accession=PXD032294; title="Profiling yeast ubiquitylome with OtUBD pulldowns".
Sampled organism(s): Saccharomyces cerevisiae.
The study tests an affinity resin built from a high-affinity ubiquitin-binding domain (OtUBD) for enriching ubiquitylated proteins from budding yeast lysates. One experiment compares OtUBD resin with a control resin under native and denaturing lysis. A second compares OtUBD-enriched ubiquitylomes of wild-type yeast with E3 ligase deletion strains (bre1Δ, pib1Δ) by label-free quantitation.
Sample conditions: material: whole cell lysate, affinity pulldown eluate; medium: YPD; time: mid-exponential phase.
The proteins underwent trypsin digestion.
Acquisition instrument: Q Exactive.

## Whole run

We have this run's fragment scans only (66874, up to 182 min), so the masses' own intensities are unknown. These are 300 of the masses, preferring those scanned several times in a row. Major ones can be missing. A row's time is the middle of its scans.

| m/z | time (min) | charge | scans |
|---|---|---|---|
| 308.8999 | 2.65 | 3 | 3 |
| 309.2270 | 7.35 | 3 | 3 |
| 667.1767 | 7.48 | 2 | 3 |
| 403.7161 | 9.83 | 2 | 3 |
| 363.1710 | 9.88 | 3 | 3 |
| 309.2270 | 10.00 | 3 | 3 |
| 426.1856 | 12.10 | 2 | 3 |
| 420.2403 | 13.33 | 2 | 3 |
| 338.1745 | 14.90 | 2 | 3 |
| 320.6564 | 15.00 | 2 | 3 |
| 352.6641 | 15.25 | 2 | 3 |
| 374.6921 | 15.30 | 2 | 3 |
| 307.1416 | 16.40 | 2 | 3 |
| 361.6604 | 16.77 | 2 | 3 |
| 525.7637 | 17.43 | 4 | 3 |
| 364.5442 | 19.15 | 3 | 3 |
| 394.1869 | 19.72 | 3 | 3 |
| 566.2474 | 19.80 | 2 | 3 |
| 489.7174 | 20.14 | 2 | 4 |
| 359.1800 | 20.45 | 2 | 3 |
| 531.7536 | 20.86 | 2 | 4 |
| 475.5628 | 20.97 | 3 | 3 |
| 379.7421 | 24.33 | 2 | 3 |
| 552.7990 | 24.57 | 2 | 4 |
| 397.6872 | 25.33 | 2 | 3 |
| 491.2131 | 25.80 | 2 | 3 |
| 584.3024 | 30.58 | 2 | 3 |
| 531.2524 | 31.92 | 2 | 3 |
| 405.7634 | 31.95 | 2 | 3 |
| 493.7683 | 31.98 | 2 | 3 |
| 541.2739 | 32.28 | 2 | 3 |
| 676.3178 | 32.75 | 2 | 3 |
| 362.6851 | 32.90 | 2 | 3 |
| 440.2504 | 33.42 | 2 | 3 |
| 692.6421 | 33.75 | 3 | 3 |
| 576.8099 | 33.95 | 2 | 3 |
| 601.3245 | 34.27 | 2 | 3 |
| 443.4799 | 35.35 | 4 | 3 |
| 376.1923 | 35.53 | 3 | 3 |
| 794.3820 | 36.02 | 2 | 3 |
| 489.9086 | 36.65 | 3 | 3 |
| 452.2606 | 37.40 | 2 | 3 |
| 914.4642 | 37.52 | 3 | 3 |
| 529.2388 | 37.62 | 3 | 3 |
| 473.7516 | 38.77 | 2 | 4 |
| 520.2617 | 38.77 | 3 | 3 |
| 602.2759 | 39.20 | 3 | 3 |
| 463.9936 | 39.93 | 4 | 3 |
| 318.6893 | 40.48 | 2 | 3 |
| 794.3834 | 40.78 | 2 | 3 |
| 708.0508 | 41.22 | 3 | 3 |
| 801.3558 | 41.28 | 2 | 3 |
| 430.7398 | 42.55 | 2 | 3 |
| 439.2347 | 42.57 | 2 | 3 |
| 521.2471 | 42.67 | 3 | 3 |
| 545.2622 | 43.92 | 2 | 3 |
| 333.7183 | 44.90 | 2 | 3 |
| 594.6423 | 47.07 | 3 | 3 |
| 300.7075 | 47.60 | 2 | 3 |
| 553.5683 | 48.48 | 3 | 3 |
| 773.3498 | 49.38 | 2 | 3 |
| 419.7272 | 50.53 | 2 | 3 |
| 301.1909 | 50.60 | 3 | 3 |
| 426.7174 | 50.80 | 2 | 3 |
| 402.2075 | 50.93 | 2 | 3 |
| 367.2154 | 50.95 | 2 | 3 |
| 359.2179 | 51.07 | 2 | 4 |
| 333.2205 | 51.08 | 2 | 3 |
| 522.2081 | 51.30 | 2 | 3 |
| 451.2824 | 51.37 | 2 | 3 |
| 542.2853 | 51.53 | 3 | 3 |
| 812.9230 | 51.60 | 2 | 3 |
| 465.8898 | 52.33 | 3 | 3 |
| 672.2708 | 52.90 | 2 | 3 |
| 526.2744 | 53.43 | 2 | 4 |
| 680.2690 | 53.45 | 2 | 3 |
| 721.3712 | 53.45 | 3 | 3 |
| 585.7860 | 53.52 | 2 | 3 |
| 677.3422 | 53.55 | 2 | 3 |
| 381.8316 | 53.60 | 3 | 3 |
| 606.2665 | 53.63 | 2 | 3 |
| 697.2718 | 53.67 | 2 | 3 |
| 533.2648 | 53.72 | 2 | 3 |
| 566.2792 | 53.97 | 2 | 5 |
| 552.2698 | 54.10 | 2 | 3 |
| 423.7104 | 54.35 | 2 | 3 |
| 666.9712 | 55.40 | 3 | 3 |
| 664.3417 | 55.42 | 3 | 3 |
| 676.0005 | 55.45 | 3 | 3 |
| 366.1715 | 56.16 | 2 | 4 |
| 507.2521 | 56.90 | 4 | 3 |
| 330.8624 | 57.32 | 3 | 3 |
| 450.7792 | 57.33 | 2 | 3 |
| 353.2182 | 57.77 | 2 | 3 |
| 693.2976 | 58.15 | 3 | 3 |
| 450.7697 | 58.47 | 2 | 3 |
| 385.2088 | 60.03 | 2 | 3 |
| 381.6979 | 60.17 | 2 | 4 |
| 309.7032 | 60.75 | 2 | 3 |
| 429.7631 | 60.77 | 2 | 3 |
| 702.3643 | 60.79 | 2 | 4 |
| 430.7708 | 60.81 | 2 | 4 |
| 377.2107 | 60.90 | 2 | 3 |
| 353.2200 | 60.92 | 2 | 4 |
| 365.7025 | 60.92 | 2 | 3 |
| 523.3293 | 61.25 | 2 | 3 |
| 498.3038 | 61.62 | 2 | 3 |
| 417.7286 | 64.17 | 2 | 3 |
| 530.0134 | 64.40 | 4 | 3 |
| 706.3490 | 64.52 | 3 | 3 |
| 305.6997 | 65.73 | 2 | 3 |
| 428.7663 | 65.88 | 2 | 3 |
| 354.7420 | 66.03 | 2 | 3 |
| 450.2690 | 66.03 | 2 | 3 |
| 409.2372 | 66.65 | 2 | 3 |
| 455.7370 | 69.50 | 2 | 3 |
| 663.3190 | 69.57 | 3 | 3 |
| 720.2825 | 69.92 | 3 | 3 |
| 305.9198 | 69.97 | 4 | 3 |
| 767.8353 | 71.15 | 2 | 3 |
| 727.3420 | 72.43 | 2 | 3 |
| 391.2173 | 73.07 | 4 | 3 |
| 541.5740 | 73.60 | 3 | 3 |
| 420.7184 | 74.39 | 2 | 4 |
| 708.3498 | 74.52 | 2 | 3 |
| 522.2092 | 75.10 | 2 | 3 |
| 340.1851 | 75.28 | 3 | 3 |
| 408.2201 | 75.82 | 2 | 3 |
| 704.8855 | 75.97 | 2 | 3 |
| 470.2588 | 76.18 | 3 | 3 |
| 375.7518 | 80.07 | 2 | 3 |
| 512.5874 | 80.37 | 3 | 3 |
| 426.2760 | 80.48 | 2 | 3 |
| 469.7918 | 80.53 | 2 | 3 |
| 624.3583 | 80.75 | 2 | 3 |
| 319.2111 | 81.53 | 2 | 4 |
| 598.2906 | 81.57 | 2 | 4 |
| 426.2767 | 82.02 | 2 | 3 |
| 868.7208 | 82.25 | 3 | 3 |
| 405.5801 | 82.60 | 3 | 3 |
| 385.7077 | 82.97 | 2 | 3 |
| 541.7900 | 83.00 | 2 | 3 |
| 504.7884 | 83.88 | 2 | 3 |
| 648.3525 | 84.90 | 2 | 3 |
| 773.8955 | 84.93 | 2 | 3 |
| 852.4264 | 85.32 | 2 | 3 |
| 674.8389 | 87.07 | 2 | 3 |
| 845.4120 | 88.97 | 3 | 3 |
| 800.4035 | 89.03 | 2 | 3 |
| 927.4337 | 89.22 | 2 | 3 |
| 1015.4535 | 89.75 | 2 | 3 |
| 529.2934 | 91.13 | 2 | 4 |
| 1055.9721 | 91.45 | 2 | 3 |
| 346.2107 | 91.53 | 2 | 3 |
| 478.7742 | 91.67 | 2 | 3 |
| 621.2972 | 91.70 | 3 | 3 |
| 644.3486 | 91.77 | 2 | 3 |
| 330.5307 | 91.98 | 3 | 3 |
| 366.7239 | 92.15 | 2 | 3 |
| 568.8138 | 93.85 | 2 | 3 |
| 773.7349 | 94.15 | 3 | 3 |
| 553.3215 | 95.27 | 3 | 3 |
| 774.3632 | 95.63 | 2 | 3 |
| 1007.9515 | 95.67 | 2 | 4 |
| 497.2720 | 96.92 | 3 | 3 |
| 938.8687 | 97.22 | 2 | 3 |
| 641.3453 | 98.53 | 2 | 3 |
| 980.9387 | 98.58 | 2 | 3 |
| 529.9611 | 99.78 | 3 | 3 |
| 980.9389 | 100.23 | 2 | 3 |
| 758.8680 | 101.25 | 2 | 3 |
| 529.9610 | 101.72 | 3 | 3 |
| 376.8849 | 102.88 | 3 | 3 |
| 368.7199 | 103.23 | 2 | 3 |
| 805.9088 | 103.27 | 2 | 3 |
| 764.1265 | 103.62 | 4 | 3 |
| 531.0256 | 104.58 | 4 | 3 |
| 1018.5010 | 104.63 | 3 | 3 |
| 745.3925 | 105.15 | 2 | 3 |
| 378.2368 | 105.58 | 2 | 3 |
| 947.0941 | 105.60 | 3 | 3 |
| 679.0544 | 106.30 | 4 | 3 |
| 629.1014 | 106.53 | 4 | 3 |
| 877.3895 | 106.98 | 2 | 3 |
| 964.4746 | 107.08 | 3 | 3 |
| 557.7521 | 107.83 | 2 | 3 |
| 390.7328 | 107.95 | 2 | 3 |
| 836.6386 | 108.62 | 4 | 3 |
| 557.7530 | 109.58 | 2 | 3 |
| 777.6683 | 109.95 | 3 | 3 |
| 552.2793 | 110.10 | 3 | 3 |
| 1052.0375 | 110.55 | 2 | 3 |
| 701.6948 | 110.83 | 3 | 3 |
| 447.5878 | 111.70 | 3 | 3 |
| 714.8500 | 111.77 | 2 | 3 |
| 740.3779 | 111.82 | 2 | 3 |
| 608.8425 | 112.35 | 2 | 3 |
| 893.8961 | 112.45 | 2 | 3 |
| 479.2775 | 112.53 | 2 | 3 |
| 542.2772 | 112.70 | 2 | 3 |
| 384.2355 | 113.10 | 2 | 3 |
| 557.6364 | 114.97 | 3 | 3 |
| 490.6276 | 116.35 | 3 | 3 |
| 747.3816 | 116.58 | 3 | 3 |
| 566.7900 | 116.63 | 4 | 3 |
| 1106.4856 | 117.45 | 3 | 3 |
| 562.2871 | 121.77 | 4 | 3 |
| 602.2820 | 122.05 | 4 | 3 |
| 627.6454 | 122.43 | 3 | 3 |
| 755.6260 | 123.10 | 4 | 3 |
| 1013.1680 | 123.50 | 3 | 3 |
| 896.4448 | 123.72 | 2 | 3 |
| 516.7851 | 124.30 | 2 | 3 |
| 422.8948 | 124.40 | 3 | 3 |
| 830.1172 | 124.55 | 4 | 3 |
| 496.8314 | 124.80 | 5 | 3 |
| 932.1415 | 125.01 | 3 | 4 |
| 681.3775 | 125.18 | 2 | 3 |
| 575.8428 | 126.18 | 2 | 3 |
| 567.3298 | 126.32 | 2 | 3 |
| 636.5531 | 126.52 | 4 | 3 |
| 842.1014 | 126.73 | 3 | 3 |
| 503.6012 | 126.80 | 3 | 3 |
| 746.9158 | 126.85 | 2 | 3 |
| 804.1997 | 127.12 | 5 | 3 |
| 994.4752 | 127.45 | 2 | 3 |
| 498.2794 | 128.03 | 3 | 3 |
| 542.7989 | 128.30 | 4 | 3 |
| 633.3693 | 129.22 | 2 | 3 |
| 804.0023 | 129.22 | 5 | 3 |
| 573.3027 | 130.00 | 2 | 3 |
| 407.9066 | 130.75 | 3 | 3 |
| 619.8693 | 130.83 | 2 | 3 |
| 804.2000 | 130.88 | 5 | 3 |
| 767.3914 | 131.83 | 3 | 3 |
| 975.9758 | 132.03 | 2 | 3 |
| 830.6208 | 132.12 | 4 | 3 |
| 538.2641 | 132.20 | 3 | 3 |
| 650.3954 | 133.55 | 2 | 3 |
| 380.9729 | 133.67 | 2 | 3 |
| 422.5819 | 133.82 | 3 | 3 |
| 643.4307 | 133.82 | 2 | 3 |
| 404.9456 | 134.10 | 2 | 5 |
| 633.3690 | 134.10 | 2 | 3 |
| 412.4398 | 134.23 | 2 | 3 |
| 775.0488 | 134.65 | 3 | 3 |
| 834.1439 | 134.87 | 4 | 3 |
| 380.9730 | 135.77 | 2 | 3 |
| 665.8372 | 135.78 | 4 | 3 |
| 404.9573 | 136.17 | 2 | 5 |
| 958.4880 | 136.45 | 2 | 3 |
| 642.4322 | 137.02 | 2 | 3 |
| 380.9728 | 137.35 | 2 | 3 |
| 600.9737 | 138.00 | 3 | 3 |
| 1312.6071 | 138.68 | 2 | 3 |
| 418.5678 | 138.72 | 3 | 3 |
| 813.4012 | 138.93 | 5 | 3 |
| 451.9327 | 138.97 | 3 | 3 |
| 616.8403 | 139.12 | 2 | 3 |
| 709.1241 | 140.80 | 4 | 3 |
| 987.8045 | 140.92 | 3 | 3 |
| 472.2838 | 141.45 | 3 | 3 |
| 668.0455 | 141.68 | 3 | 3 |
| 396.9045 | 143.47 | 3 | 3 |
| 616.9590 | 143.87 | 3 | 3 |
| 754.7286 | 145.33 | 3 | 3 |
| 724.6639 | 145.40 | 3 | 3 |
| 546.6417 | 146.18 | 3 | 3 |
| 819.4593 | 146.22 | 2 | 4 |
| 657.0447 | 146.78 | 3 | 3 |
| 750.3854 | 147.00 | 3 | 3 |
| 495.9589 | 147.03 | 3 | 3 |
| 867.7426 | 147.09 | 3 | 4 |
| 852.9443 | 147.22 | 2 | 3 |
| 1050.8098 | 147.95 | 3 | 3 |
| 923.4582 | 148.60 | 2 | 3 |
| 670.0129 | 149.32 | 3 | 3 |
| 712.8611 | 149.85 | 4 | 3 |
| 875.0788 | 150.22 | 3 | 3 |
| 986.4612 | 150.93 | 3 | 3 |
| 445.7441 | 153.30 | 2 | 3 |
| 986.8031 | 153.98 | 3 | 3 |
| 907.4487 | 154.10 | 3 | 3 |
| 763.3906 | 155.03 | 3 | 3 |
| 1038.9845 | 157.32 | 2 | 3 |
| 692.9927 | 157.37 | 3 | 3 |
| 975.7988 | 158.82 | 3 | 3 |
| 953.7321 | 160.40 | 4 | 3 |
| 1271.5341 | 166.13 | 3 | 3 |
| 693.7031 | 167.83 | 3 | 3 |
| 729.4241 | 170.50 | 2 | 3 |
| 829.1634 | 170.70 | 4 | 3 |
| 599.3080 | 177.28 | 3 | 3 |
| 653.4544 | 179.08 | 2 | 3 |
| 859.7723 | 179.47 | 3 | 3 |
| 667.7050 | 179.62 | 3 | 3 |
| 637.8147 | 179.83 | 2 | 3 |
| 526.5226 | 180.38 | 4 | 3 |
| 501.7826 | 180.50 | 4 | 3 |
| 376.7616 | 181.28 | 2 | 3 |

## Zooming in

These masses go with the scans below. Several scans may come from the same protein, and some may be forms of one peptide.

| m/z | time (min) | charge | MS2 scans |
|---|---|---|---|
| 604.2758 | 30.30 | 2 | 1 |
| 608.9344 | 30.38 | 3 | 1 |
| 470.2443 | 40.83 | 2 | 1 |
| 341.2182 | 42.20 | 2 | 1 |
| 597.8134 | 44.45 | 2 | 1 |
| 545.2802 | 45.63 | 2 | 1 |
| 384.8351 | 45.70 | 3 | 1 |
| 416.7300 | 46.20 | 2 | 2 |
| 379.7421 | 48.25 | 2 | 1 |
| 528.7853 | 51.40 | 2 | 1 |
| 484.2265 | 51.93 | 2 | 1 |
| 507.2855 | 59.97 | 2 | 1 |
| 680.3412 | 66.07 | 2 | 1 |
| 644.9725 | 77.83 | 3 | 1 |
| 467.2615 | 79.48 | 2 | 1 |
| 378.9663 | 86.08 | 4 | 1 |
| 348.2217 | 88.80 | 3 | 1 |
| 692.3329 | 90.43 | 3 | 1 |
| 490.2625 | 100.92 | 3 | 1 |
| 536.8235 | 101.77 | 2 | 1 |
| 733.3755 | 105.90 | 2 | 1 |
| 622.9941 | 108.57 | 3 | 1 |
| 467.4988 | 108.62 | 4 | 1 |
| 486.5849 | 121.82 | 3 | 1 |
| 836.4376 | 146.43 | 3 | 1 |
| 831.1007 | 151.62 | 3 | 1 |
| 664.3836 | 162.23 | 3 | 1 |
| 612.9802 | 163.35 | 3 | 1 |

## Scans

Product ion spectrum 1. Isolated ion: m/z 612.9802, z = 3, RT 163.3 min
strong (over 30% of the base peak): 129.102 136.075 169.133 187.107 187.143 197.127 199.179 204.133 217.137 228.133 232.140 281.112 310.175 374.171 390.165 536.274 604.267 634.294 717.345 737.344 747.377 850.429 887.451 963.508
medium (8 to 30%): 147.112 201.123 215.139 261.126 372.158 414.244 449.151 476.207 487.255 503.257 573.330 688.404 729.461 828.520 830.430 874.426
Ion assignments: y1 +K = 147.11; y2 +Y = 310.18; y4 +PE = 536.27; y6 +SN = 737.34; y7 +L = 850.43; y8 +L = 963.51; b4 = 449.15; b8 = 874.43; y1-H2O = 129.10; int PEY = 390.17; imm(Y) = 136.08
Shortlist: {"IC(mmts)DAVLNVLLSNPEYK": 0.90}

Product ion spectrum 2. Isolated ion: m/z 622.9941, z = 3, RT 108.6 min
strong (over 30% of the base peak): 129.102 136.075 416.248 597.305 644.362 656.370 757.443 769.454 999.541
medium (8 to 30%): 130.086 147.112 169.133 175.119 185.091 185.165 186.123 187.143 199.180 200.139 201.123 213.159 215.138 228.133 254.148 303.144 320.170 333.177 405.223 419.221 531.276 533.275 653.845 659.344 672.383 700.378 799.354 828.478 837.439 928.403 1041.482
Ion assignments: y3 +GKE = 333.18; b2 +YR = 320.17; b6 = 700.38; b7 +H = 837.44; b7++ = 419.22; b9++ +LD = 533.28; b10++ +Q = 597.31; b11++ +L = 653.85; y6-H2O = 656.37; b2-NH3 = 303.14; a6 = 672.38; imm(Y) = 136.08
Shortlist: {"YRPPSVHLDQLLDGKE": 0.90}

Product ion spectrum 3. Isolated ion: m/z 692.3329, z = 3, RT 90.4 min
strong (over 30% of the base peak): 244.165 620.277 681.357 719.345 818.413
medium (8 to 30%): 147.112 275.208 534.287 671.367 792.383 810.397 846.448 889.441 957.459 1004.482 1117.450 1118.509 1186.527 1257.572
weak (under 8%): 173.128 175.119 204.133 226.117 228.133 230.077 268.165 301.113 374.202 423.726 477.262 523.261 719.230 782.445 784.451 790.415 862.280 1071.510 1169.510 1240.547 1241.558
Ion assignments: y1 +K = 147.11; y2 +K = 275.21; y4 +SD = 477.26; y5 +G = 534.29; y6 +F = 681.36; y7 +E = 810.40; y8 +F = 957.46; y9 +N = 1071.51; y10 +D = 1186.53; y11 +A = 1257.57; b5 = 620.28; b6 +V = 719.35; b7 +V = 818.41; b8 +A = 889.44; b9 +D = 1004.48; b10 +N = 1118.51; y7-H2O = 792.38; y10-NH3 = 1169.51; y11-NH3 = 1240.55; a7 = 790.42; int DN = 230.08; int NAD = 301.11; y11-NH3 isotope = 1241.56
Shortlist: {"RYNADVVADNFEFGSDKK": 0.99}

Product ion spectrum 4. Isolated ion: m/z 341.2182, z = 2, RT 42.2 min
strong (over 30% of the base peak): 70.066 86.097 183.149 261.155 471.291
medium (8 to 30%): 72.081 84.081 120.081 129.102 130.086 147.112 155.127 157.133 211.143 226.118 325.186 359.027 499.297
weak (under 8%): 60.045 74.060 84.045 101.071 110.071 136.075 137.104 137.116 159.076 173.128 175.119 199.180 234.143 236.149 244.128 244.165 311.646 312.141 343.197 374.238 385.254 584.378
Ion assignments: none
Shortlist: no reliable match

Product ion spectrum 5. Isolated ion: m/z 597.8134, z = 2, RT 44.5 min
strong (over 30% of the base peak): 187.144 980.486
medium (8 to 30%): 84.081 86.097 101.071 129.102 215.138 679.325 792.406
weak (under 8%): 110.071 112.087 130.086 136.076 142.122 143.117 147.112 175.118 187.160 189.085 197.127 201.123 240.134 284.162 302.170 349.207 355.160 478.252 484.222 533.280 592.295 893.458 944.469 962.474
Ion assignments: y1 +K = 147.11; y3 +TT = 349.21; y4 +E = 478.25; y5 +N = 592.30; y6 +S = 679.33; y7 +L = 792.41; y8 +T = 893.46; y9 +S = 980.49; b2 +TI = 215.14; b3 +S = 302.17; y1-H2O = 129.10; y1-NH3 = 130.09; y9-H2O = 962.47; b2-H2O = 197.13; b3-H2O = 284.16; a2 = 187.14; int ST = 189.09; int IS = 201.12; imm(K-NH3) = 84.08; imm(L/I) = 86.10
Shortlist: {"TISTLSNETTK": 0.99}

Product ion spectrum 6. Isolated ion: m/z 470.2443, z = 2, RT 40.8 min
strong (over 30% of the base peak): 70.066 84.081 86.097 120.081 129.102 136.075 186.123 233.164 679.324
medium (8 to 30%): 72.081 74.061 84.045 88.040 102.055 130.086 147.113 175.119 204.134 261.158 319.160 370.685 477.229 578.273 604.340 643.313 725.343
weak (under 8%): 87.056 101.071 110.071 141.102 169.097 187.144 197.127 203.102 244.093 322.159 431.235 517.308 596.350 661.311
Ion assignments: y1 +K = 147.11; y2 +G = 204.13; y3 +D = 319.16; y5 +SA = 477.23; y6 +T = 578.27; y7 +T = 679.32; b2 +FI = 261.16; y1-H2O = 129.10; y1-NH3 = 130.09; y2-H2O = 186.12; y7-H2O = 661.31; a2 = 233.16; int TT = 203.10; int ADG = 244.09; imm(T) = 74.06; imm(K-NH3) = 84.08; imm(L/I) = 86.10; imm(D) = 88.04; imm(F) = 120.08
Shortlist: {"FITTSADGK": 0.99}

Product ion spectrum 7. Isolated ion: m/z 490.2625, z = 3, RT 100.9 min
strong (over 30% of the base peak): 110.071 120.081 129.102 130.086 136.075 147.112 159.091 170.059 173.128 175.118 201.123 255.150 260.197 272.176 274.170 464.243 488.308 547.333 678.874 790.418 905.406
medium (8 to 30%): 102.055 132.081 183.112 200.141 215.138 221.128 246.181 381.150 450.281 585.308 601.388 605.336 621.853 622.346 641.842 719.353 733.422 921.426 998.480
Ion assignments: y1 +R = 175.12; y3 +FK = 450.28; y4 +P = 547.33; y4++ = 274.17; y7 +GAD = 790.42; y8++ +H = 464.24; y10++ +LE = 585.31; y11++ +L = 641.84; a2 = 272.18; int HGAD = 381.15; imm(E) = 102.06; imm(H) = 110.07; imm(F) = 120.08; imm(W) = 159.09
Shortlist: {"WLLEHGADPFKR": 0.99}

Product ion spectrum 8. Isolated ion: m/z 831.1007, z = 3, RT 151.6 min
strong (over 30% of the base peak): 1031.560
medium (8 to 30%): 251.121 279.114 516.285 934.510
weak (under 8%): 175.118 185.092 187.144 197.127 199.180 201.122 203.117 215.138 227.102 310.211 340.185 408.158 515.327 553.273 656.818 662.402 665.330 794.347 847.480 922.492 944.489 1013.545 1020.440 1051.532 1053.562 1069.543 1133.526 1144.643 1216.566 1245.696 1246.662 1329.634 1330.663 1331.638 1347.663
Ion assignments: y1 +R = 175.12; y4 +NLL = 515.33; y5 +F = 662.40; y7 +GQ = 847.48; y8 +S = 934.51; y9 +P = 1031.56; y9++ = 516.29; y10 +I = 1144.64; y11 +T = 1245.70; b2 +FM = 279.11; b3 +E = 408.16; b7 = 794.35; b9 +PE = 1020.44; b10 +L = 1133.53; b12 +IT = 1347.66; y9-H2O = 1013.55; b12-H2O = 1329.63; b12-H2O++ = 665.33; a2 = 251.12; int PS = 185.09; int IT-CO = 187.14; int IT-H2O = 197.13; int IT = 215.14; int PE = 227.10; int PEL = 340.19
Shortlist: {"FMESGNKPELITIPSGQFNLLR": 0.90}

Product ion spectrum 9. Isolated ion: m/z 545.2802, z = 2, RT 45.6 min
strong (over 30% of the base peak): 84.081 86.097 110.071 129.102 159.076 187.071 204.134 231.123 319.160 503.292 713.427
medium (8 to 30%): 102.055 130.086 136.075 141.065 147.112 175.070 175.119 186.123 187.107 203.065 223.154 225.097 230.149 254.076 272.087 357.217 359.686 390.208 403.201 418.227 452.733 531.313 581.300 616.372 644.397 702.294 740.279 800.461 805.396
Ion assignments: y1 +R = 175.12; y3 +SQ = 390.21; y4 +I = 503.29; y5 +I = 616.37; y6 +P = 713.43; y6++ = 357.22; y7 +S = 800.46; b2 +DS = 203.07; b3-H2O = 272.09; a2 = 175.07; imm(L/I) = 86.10
Shortlist: {"DSSSPIISQR": 0.99}

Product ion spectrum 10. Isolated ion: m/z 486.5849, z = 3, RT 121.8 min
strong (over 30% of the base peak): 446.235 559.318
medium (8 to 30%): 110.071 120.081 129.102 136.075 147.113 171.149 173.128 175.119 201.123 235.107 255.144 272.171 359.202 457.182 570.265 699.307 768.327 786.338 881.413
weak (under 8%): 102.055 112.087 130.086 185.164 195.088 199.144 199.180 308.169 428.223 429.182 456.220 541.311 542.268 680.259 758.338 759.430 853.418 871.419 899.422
Ion assignments: y1 +R = 175.12; y2 +P = 272.17; y3 +S = 359.20; y4 +S = 446.24; y5 +L = 559.32; y7 +SI = 759.43; b4 = 457.18; b5 +L = 570.27; b6 +E = 699.31; b7 +S = 786.34; b8 +I = 899.42; y2-NH3 = 255.14; y4-H2O = 428.22; y5-H2O = 541.31; b7-H2O = 768.33; b8-H2O = 881.41; a2 = 235.11; a5 = 542.27; int SI-CO = 173.13; int GH = 195.09; int SI = 201.12; int GHL = 308.17; imm(E) = 102.06; imm(H) = 110.07; imm(R-NH3) = 112.09; imm(F) = 120.08
Shortlist: {"DFGHLESILSSPR": 0.99}

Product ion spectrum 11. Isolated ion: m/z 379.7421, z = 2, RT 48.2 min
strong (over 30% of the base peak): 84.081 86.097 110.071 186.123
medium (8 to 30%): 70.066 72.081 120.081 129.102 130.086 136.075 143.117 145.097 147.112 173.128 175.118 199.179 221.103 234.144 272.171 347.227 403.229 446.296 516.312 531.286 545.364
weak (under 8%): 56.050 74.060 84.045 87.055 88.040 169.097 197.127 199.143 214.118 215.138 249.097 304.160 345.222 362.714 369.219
Ion assignments: y1 +K = 147.11; y2 +S = 234.14; y3 +L = 347.23; y4 +V = 446.30; y5 +V = 545.36; b2 +NV = 214.12; y1-H2O = 129.10; y1-NH3 = 130.09; y4-NH3++ = 215.14; a1 = 87.06; a2 = 186.12; int VV = 199.14; imm(V) = 72.08; imm(K-NH3) = 84.08; imm(L/I) = 86.10
Shortlist: {"NVVVLSK": 0.99}

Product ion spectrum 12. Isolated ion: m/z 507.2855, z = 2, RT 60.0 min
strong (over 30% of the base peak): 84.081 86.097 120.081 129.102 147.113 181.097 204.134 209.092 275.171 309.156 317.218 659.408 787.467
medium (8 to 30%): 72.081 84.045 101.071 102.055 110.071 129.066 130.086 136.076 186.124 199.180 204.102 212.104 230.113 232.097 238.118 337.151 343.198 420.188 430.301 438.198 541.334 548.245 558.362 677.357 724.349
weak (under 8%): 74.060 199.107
Ion assignments: y1 +K = 147.11; y2 +G = 204.13; y3 +L = 317.22; y4 +I = 430.30; y5 +Q = 558.36; y6 +T = 659.41; y8 +GA = 787.47; y1-H2O = 129.10; y1-NH3 = 130.09; y2-H2O = 186.12; y5-NH3 = 541.33; b2-H2O = 209.09; b4-H2O = 337.15; b5-H2O = 438.20; a1 = 102.06; a2 = 199.11; int GA = 129.07; int TQ-H2O = 212.10; int TQ = 230.11; int TQI = 343.20; imm(T) = 74.06; imm(E-H2O) = 84.05; imm(K-NH3) = 84.08; imm(L/I) = 86.10; imm(Q) = 101.07
Shortlist: {"EPGATQILGK": 0.99}

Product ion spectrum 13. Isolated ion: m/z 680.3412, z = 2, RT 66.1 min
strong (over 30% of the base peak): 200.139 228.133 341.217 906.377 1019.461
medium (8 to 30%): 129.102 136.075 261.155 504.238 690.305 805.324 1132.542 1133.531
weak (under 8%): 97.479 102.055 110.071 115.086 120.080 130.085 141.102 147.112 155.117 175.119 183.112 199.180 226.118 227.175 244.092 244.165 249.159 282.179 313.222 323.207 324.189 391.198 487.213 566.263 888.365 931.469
Ion assignments: y1 +K = 147.11; y2 +N = 261.16; y4 +NE = 504.24; y6 +GE = 690.31; y7 +D = 805.32; y8 +T = 906.38; y9 +L = 1019.46; y10 +I = 1132.54; b2 +NL = 228.13; b3 +I = 341.22; y1-H2O = 129.10; y1-NH3 = 130.09; y4-NH3 = 487.21; y8-H2O = 888.37; b3-H2O = 323.21; b3-NH3 = 324.19; a2 = 200.14; a3 = 313.22; int LI-CO = 199.18; int LI = 227.18; int EN = 244.09; imm(E) = 102.06
Shortlist: {"NLILTDGENENK": 0.99}

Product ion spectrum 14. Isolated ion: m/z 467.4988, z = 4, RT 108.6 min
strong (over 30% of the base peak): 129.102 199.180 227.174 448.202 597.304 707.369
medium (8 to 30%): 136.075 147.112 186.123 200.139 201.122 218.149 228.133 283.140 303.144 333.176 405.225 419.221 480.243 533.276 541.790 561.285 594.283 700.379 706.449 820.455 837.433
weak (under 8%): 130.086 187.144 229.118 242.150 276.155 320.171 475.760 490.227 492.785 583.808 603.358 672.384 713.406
The same neutral mass as scan 2, at another charge and at about the same time. Shared peaks include that scan's b2, b6, b7, b7++, b9++, b10++ and y3.
Ion assignments: y2 +KE = 276.16; y3 +G = 333.18; y4 +D = 448.20; y5 +L = 561.29; b2 +YR = 320.17; b6 = 700.38; b7 +H = 837.43; b7++ = 419.22; b8++ +L = 475.76; b9++ +D = 533.28; b10++ +Q = 597.30; b2-NH3 = 303.14; a6 = 672.38; imm(Y) = 136.08
Shortlist: {"YRPPSVHLDQLLDGKE": 0.99}

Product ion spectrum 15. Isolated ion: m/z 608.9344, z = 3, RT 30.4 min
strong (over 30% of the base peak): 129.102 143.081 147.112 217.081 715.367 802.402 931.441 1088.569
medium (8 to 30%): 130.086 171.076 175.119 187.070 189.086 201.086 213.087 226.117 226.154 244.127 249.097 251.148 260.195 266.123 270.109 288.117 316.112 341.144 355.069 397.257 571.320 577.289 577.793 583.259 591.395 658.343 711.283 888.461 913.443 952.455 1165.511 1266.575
Ion assignments: y1 +K = 147.11; y2 +L = 260.20; y3 +H = 397.26; y5 +SS = 571.32; y6 +S = 658.34; y7 +G = 715.37; y8 +S = 802.40; y9 +E = 931.44; y11 +SM(ox) = 1165.51; y11++ = 583.26; y12 +T = 1266.58; b2 +AA = 143.08; b3 +T = 244.13; y1-H2O = 129.10; y1-NH3 = 130.09; y9-H2O = 913.44; b3-H2O = 226.12; b4-H2O = 341.14; int TS-H2O = 171.08; int DA = 187.07; int TS = 189.09; int AE = 201.09; int TD = 217.08; int HL = 251.15; int ATD-H2O = 270.11; int ATD = 288.12; int DAE = 316.11
Shortlist: {"AATDAETSM(ox)ESGSSSHLK": 0.99}

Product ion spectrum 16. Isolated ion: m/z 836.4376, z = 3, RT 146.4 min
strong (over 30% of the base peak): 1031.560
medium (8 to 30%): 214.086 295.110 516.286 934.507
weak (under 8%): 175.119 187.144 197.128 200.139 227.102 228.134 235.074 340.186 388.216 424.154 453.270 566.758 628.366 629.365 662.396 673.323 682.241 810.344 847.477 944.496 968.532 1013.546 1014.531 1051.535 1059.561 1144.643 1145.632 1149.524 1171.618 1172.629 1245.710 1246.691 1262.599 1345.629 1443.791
Against scan 8, this peptide measures about 16.01 Da heavier. Shared peaks include scan 8's y1, y5, y7, y8, y9, y9++ and y10. Shifted by that mass: scan 8's b7 to 810.34, b10 to 1149.52.
Ion assignments: y1 +R = 175.12; y5 = 662.40; y7 +GQ = 847.48; y8 +S = 934.51; y9 +P = 1031.56; y9++ = 516.29; y10 +I = 1144.64; b2 +FM(ox) = 295.11; b3 +E = 424.15; b6 +SGN = 682.24; b7 +K = 810.34; b10 +PEL = 1149.52; b11 +I = 1262.60; y9-H2O = 1013.55; y9-NH3 = 1014.53; y21-H2O++ = 1171.62; b12-H2O = 1345.63; b12-H2O++ = 673.32; int NL-CO = 200.14; int PE = 227.10; int NL = 228.13; int PEL = 340.19; int PELI = 453.27
Shortlist: {"FM(ox)ESGNKPELITIPSGQFNLLR": 0.99}

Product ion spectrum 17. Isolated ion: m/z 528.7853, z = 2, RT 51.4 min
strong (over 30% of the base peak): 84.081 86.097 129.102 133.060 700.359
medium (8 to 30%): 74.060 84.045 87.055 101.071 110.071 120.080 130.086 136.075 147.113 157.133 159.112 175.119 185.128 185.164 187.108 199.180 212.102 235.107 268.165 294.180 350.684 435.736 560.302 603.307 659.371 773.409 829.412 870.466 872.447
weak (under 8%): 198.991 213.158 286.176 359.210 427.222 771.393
Ion assignments: y1 +K = 147.11; y5 = 560.30; y6 +V = 659.37; y7 +N = 773.41; y8 +P = 870.47; y8++ = 435.74; b2 +VS = 187.11; y1-H2O = 129.10; y1-NH3 = 130.09; y8-NH3++ = 427.22; a2 = 159.11; imm(Q-NH3) = 84.05; imm(K-NH3) = 84.08; imm(L/I) = 86.10; imm(N) = 87.06; imm(Q) = 101.07
Shortlist: {"VSPNVGDQLK": 0.99}

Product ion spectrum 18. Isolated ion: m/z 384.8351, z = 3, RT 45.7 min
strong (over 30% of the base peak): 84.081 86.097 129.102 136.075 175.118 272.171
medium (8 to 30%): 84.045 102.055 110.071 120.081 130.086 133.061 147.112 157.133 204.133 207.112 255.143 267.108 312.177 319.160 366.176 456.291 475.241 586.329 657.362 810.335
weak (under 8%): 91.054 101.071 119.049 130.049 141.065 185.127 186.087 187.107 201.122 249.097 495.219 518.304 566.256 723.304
Ion assignments: y1 +R = 175.12; y2 +H = 312.18; y3 +Y = 475.24; y5 +C(mmts)V = 723.30; y6 +S = 810.34; a2 = 187.11; imm(Q-NH3) = 84.05; imm(Q) = 101.07; imm(H) = 110.07; imm(Y) = 136.08
Shortlist: {"VDQSC(mmts)VYHR": 0.99}
Another precursor seems to contribute: EHVEAEALPR, 3+, precursor 384.20. Ions: b2 = 267.11; y2 = 272.17; b3 = 366.18; y4 = 456.29; b4 = 495.22; b5 = 566.26

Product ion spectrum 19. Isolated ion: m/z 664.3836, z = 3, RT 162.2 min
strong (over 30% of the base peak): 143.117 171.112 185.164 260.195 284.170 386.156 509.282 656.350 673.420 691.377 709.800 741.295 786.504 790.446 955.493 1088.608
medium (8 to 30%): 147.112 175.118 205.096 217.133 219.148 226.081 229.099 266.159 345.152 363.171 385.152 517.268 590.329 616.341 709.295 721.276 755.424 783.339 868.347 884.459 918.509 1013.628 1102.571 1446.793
Ion assignments: y1 +K = 147.11; y5 = 590.33; y6 +T = 691.38; y7 +V = 790.45; y13 = 1446.79; b2 +AV = 171.11; b10 = 1088.61; a2 = 143.12; int TGW = 345.15
Shortlist: {"AVVFKPFLGEIVTGWISK": 0.90}

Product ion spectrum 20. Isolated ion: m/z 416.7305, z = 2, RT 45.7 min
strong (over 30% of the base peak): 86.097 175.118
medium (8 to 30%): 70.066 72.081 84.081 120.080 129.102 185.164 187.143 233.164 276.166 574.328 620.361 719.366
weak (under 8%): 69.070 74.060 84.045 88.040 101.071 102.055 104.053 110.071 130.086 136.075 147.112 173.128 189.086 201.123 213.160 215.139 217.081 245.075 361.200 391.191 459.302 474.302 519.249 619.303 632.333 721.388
Ion assignments: y1 +R = 175.12; y2 +T = 276.17; y3 +D = 391.19; y4 +Q = 519.25; y5 +L = 632.33; y6 +S = 719.37; b2 +IS = 201.12; a2 = 173.13; int DT-CO = 189.09; int DT = 217.08; imm(T) = 74.06; imm(Q-NH3) = 84.05; imm(L/I) = 86.10; imm(D) = 88.04; imm(Q) = 101.07
Shortlist: {"ISLQDTR": 0.99}

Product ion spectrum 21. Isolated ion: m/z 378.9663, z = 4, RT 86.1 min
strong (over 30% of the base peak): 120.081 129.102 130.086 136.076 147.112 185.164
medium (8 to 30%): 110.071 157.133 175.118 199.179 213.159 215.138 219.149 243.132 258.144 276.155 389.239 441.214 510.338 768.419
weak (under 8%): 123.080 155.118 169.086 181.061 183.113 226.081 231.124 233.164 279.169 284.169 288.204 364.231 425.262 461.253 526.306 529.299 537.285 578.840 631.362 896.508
Ion assignments: y1 +K = 147.11; y2 +E = 276.16; y3 +L = 389.24; y5 +EI = 631.36; y6 +H = 768.42; y7 +K = 896.51; y9++ +FI = 578.84; b2 +IE = 243.13; y1-H2O = 129.10; y1-NH3 = 130.09; y2-H2O = 258.14; a2 = 215.14; imm(H) = 110.07; imm(F) = 120.08
Shortlist: {"IENFIKHEILEK": 0.99}

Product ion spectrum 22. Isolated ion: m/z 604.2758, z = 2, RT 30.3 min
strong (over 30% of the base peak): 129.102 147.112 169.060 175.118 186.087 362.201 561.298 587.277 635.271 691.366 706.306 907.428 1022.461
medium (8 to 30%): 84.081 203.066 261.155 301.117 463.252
Ion assignments: y1 +K = 147.11; y2 +N = 261.16; y3 +T = 362.20; y4 +T = 463.25; y6 +DL = 691.37; y8 +SE = 907.43; y9 +D = 1022.46; b2 +AN = 186.09; b3 +D = 301.12; y1-H2O = 129.10; b2-NH3 = 169.06; int DS = 203.07; imm(K-NH3) = 84.08
Shortlist: {"ANDSEDLTTNK": 0.99}

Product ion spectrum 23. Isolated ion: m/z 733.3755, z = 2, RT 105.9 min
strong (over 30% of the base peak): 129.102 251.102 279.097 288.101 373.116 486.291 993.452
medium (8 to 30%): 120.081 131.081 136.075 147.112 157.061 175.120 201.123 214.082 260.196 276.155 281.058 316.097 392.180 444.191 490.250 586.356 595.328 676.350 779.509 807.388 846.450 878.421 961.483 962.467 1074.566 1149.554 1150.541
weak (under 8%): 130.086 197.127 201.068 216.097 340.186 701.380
Ion assignments: y1 +K = 147.11; y2 +E = 276.16; y4 +PL = 486.29; y8 = 846.45; y9 +D = 961.48; y10 +L = 1074.57; b2 +DY = 279.10; b3 +I = 392.18; y1-H2O = 129.10; y1-NH3 = 130.09; a2 = 251.10; int VP = 197.13; int PLE = 340.19; imm(Y) = 136.08
Shortlist: {"DYILDSSSVPLEK": 0.99}

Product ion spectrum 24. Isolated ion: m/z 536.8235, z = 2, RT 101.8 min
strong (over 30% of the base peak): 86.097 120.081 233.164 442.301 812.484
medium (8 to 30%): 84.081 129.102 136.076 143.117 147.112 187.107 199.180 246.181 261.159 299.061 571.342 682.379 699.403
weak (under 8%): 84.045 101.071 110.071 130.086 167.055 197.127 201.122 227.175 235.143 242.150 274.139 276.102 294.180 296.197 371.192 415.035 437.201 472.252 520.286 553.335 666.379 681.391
Ion assignments: y1 +K = 147.11; y2 +V = 246.18; y4 +PV = 442.30; y5 +E = 571.34; y6 +Q = 699.40; y7 +L = 812.48; b2 +FI = 261.16; y1-H2O = 129.10; y1-NH3 = 130.09; y5-H2O = 553.34; y6-H2O = 681.39; y6-NH3 = 682.38; a2 = 233.16; int PV = 197.13; int IL-CO = 199.18; int IL = 227.18; int LQ = 242.15; int PVV = 296.20; int LQE = 371.19; imm(E-H2O) = 84.05; imm(K-NH3) = 84.08; imm(L/I) = 86.10; imm(Q) = 101.07; imm(F) = 120.08
Shortlist: {"FILQEPVVK": 0.99}

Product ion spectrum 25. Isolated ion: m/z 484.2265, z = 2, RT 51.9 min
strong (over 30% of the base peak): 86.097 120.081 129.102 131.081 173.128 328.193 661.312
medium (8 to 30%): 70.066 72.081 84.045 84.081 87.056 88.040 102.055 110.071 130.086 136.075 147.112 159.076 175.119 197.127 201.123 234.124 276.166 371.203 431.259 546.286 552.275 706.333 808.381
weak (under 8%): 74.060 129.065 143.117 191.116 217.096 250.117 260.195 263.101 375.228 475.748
Ion assignments: y1 +R = 175.12; y2 +T = 276.17; y6 = 706.33; a1 = 87.06; a2 = 234.12; imm(T) = 74.06; imm(L/I) = 86.10; imm(D) = 88.04; imm(F) = 120.08
Shortlist: {"NFSDIDTR": 0.90}

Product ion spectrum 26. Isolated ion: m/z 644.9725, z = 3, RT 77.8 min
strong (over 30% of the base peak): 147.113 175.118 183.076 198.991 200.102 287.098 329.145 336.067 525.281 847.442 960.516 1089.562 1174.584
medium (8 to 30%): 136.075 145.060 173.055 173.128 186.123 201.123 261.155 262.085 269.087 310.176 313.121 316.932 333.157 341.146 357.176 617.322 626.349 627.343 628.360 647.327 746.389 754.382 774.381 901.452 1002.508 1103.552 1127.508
Ion assignments: y1 +K = 147.11; y2 +N = 261.16; y5 +NLE = 617.32; y6 +H = 754.38; y7 +F = 901.45; y8 +T = 1002.51; y9 +T = 1103.55; y10 +A = 1174.58; y15++ = 774.38; b2 +DG = 173.06; b3 +N = 287.10; b3-H2O = 269.09; a2 = 145.06; int NLE = 357.18
Shortlist: {"DGNVGTGSAATTFHNLENK": 0.99}
Another precursor seems to contribute: AQELTVEEIEK, 2+, precursor 644.83. Ions: b2 = 200.10; b3 = 329.15; y5 = 647.33; y6 = 746.39; y7 = 847.44; y9 = 1089.56

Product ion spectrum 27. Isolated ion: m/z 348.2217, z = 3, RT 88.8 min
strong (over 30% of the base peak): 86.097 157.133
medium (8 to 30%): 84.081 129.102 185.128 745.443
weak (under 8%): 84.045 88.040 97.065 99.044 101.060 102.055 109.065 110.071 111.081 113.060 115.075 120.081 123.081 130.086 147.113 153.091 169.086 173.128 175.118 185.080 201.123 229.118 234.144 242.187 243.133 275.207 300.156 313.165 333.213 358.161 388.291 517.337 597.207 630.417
Ion assignments: y1 +K = 147.11; y2 +K = 275.21; y3 +L = 388.29; y4 +E = 517.34; y5 +I = 630.42; y6 +D = 745.44; b2 +IA = 185.13; y1-H2O = 129.10; y1-NH3 = 130.09; a2 = 157.13; int ID-CO = 201.12; int ID = 229.12; int LK = 242.19; int IE = 243.13; int AID = 300.16; int DIE = 358.16; imm(E-H2O) = 84.05; imm(K-NH3) = 84.08; imm(L/I) = 86.10; imm(D) = 88.04; imm(E) = 102.06
Shortlist: {"IAIDIELKK": 0.99}

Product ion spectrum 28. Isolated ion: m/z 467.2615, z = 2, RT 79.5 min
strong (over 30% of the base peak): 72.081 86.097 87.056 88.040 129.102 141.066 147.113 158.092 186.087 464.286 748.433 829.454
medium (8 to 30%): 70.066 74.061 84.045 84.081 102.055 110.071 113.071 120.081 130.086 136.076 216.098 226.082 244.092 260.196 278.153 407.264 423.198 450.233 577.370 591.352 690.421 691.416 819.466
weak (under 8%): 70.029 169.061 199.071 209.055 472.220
Ion assignments: y1 +K = 147.11; y2 +L = 260.20; y3 +F = 407.26; y4 +G = 464.29; y5 +I = 577.37; y6 +N = 691.42; y7 +G = 748.43; y8 +A = 819.47; b2 +NA = 186.09; y1-H2O = 129.10; y1-NH3 = 130.09; b2-NH3 = 169.06; b3-NH3 = 226.08; a1 = 87.06; a2 = 158.09; imm(K-NH3) = 84.08; imm(L/I) = 86.10; imm(F) = 120.08
Shortlist: {"NAGNIGFLK": 0.99}

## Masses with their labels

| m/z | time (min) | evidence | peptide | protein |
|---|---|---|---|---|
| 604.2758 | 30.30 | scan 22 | ANDSEDLTTNK | SWH1 |
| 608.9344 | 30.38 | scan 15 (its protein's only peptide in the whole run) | AATDAETSM(ox)ESGSSSHLK | GDT1 (rests on one peptide) |
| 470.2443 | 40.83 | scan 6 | FITTSADGK | VID27 |
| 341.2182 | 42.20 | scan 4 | unknown | - |
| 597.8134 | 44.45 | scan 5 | TISTLSNETTK | GID8 |
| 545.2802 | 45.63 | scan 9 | DSSSPIISQR | SCT1 |
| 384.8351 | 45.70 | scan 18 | VDQSC(mmts)VYHR | SCT1 |
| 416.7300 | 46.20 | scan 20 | ISLQDTR | SAP185 |
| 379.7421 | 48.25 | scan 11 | NVVVLSK | IKI3 |
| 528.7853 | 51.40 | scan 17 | VSPNVGDQLK | SAP185 |
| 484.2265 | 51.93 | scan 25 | NFSDIDTR | IML1 |
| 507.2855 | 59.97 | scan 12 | EPGATQILGK | CSI2 |
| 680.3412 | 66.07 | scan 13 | NLILTDGENENK | VID27 |
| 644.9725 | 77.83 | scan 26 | DGNVGTGSAATTFHNLENK | GID8 |
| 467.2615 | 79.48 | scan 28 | NAGNIGFLK | VID27 |
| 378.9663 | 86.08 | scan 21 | IENFIKHEILEK | PHO8 |
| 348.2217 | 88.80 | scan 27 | IAIDIELKK | SWH1 |
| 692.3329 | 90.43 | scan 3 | RYNADVVADNFEFGSDKK | VID27 |
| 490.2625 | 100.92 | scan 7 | WLLEHGADPFKR | SWH1 |
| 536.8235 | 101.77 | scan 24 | FILQEPVVK | VID27 |
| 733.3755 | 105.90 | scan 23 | DYILDSSSVPLEK | VID27 |
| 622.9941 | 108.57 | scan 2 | YRPPSVHLDQLLDGKE | CSI2 |
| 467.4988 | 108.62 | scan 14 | YRPPSVHLDQLLDGKE | CSI2 |
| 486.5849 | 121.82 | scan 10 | DFGHLESILSSPR | SWH1 |
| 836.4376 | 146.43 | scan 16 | FM(ox)ESGNKPELITIPSGQFNLLR | VID27 |
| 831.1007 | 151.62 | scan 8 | FMESGNKPELITIPSGQFNLLR | VID27 |
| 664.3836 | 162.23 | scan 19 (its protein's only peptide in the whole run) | AVVFKPFLGEIVTGWISK | RPC25 (rests on one peptide) |
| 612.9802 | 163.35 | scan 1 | IC(mmts)DAVLNVLLSNPEYK | IKI3 |

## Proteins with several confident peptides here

- Scans 1 and 11: 2 peptides of Elongator complex protein 1 (IKI3, Q06706). These scans cover residues 165-171 and 858-873 of its 1349 residues.
- Scans 2, 12 and 14: 2 peptides of Chitin synthase 3 complex protein CSI2 (CSI2, Q08054). These scans cover residues 280-289 and 326-341 of its 341 residues.
- Scans 3, 6, 8, 13, 16, 23, 24 and 28: 7 peptides of Vacuolar import and degradation protein 27 (VID27, P40157). These scans cover residues 7-28, 250-258, 351-363, 482-493, 611-619, 641-649 and 729-746 of its 782 residues.
- Scans 5 and 26: 2 peptides of GID complex subunit 8 (GID8, P40208). These scans cover residues 2-12 and 375-393 of its 455 residues.
- Scans 7, 10, 22 and 27: 4 peptides of Oxysterol-binding protein homolog 1 (SWH1, P35845). These scans cover residues 170-182, 215-226, 251-259 and 729-739 of its 1188 residues.
- Scans 9 and 18: 2 peptides of Glycerol-3-phosphate O-acyltransferase 1 (SCT1, P32784). These scans cover residues 228-236 and 638-647 of its 759 residues.
- Scans 17 and 20: 2 peptides of SIT4-associating protein SAP185 (SAP185, P40856). These scans cover residues 624-640 of its 1058 residues.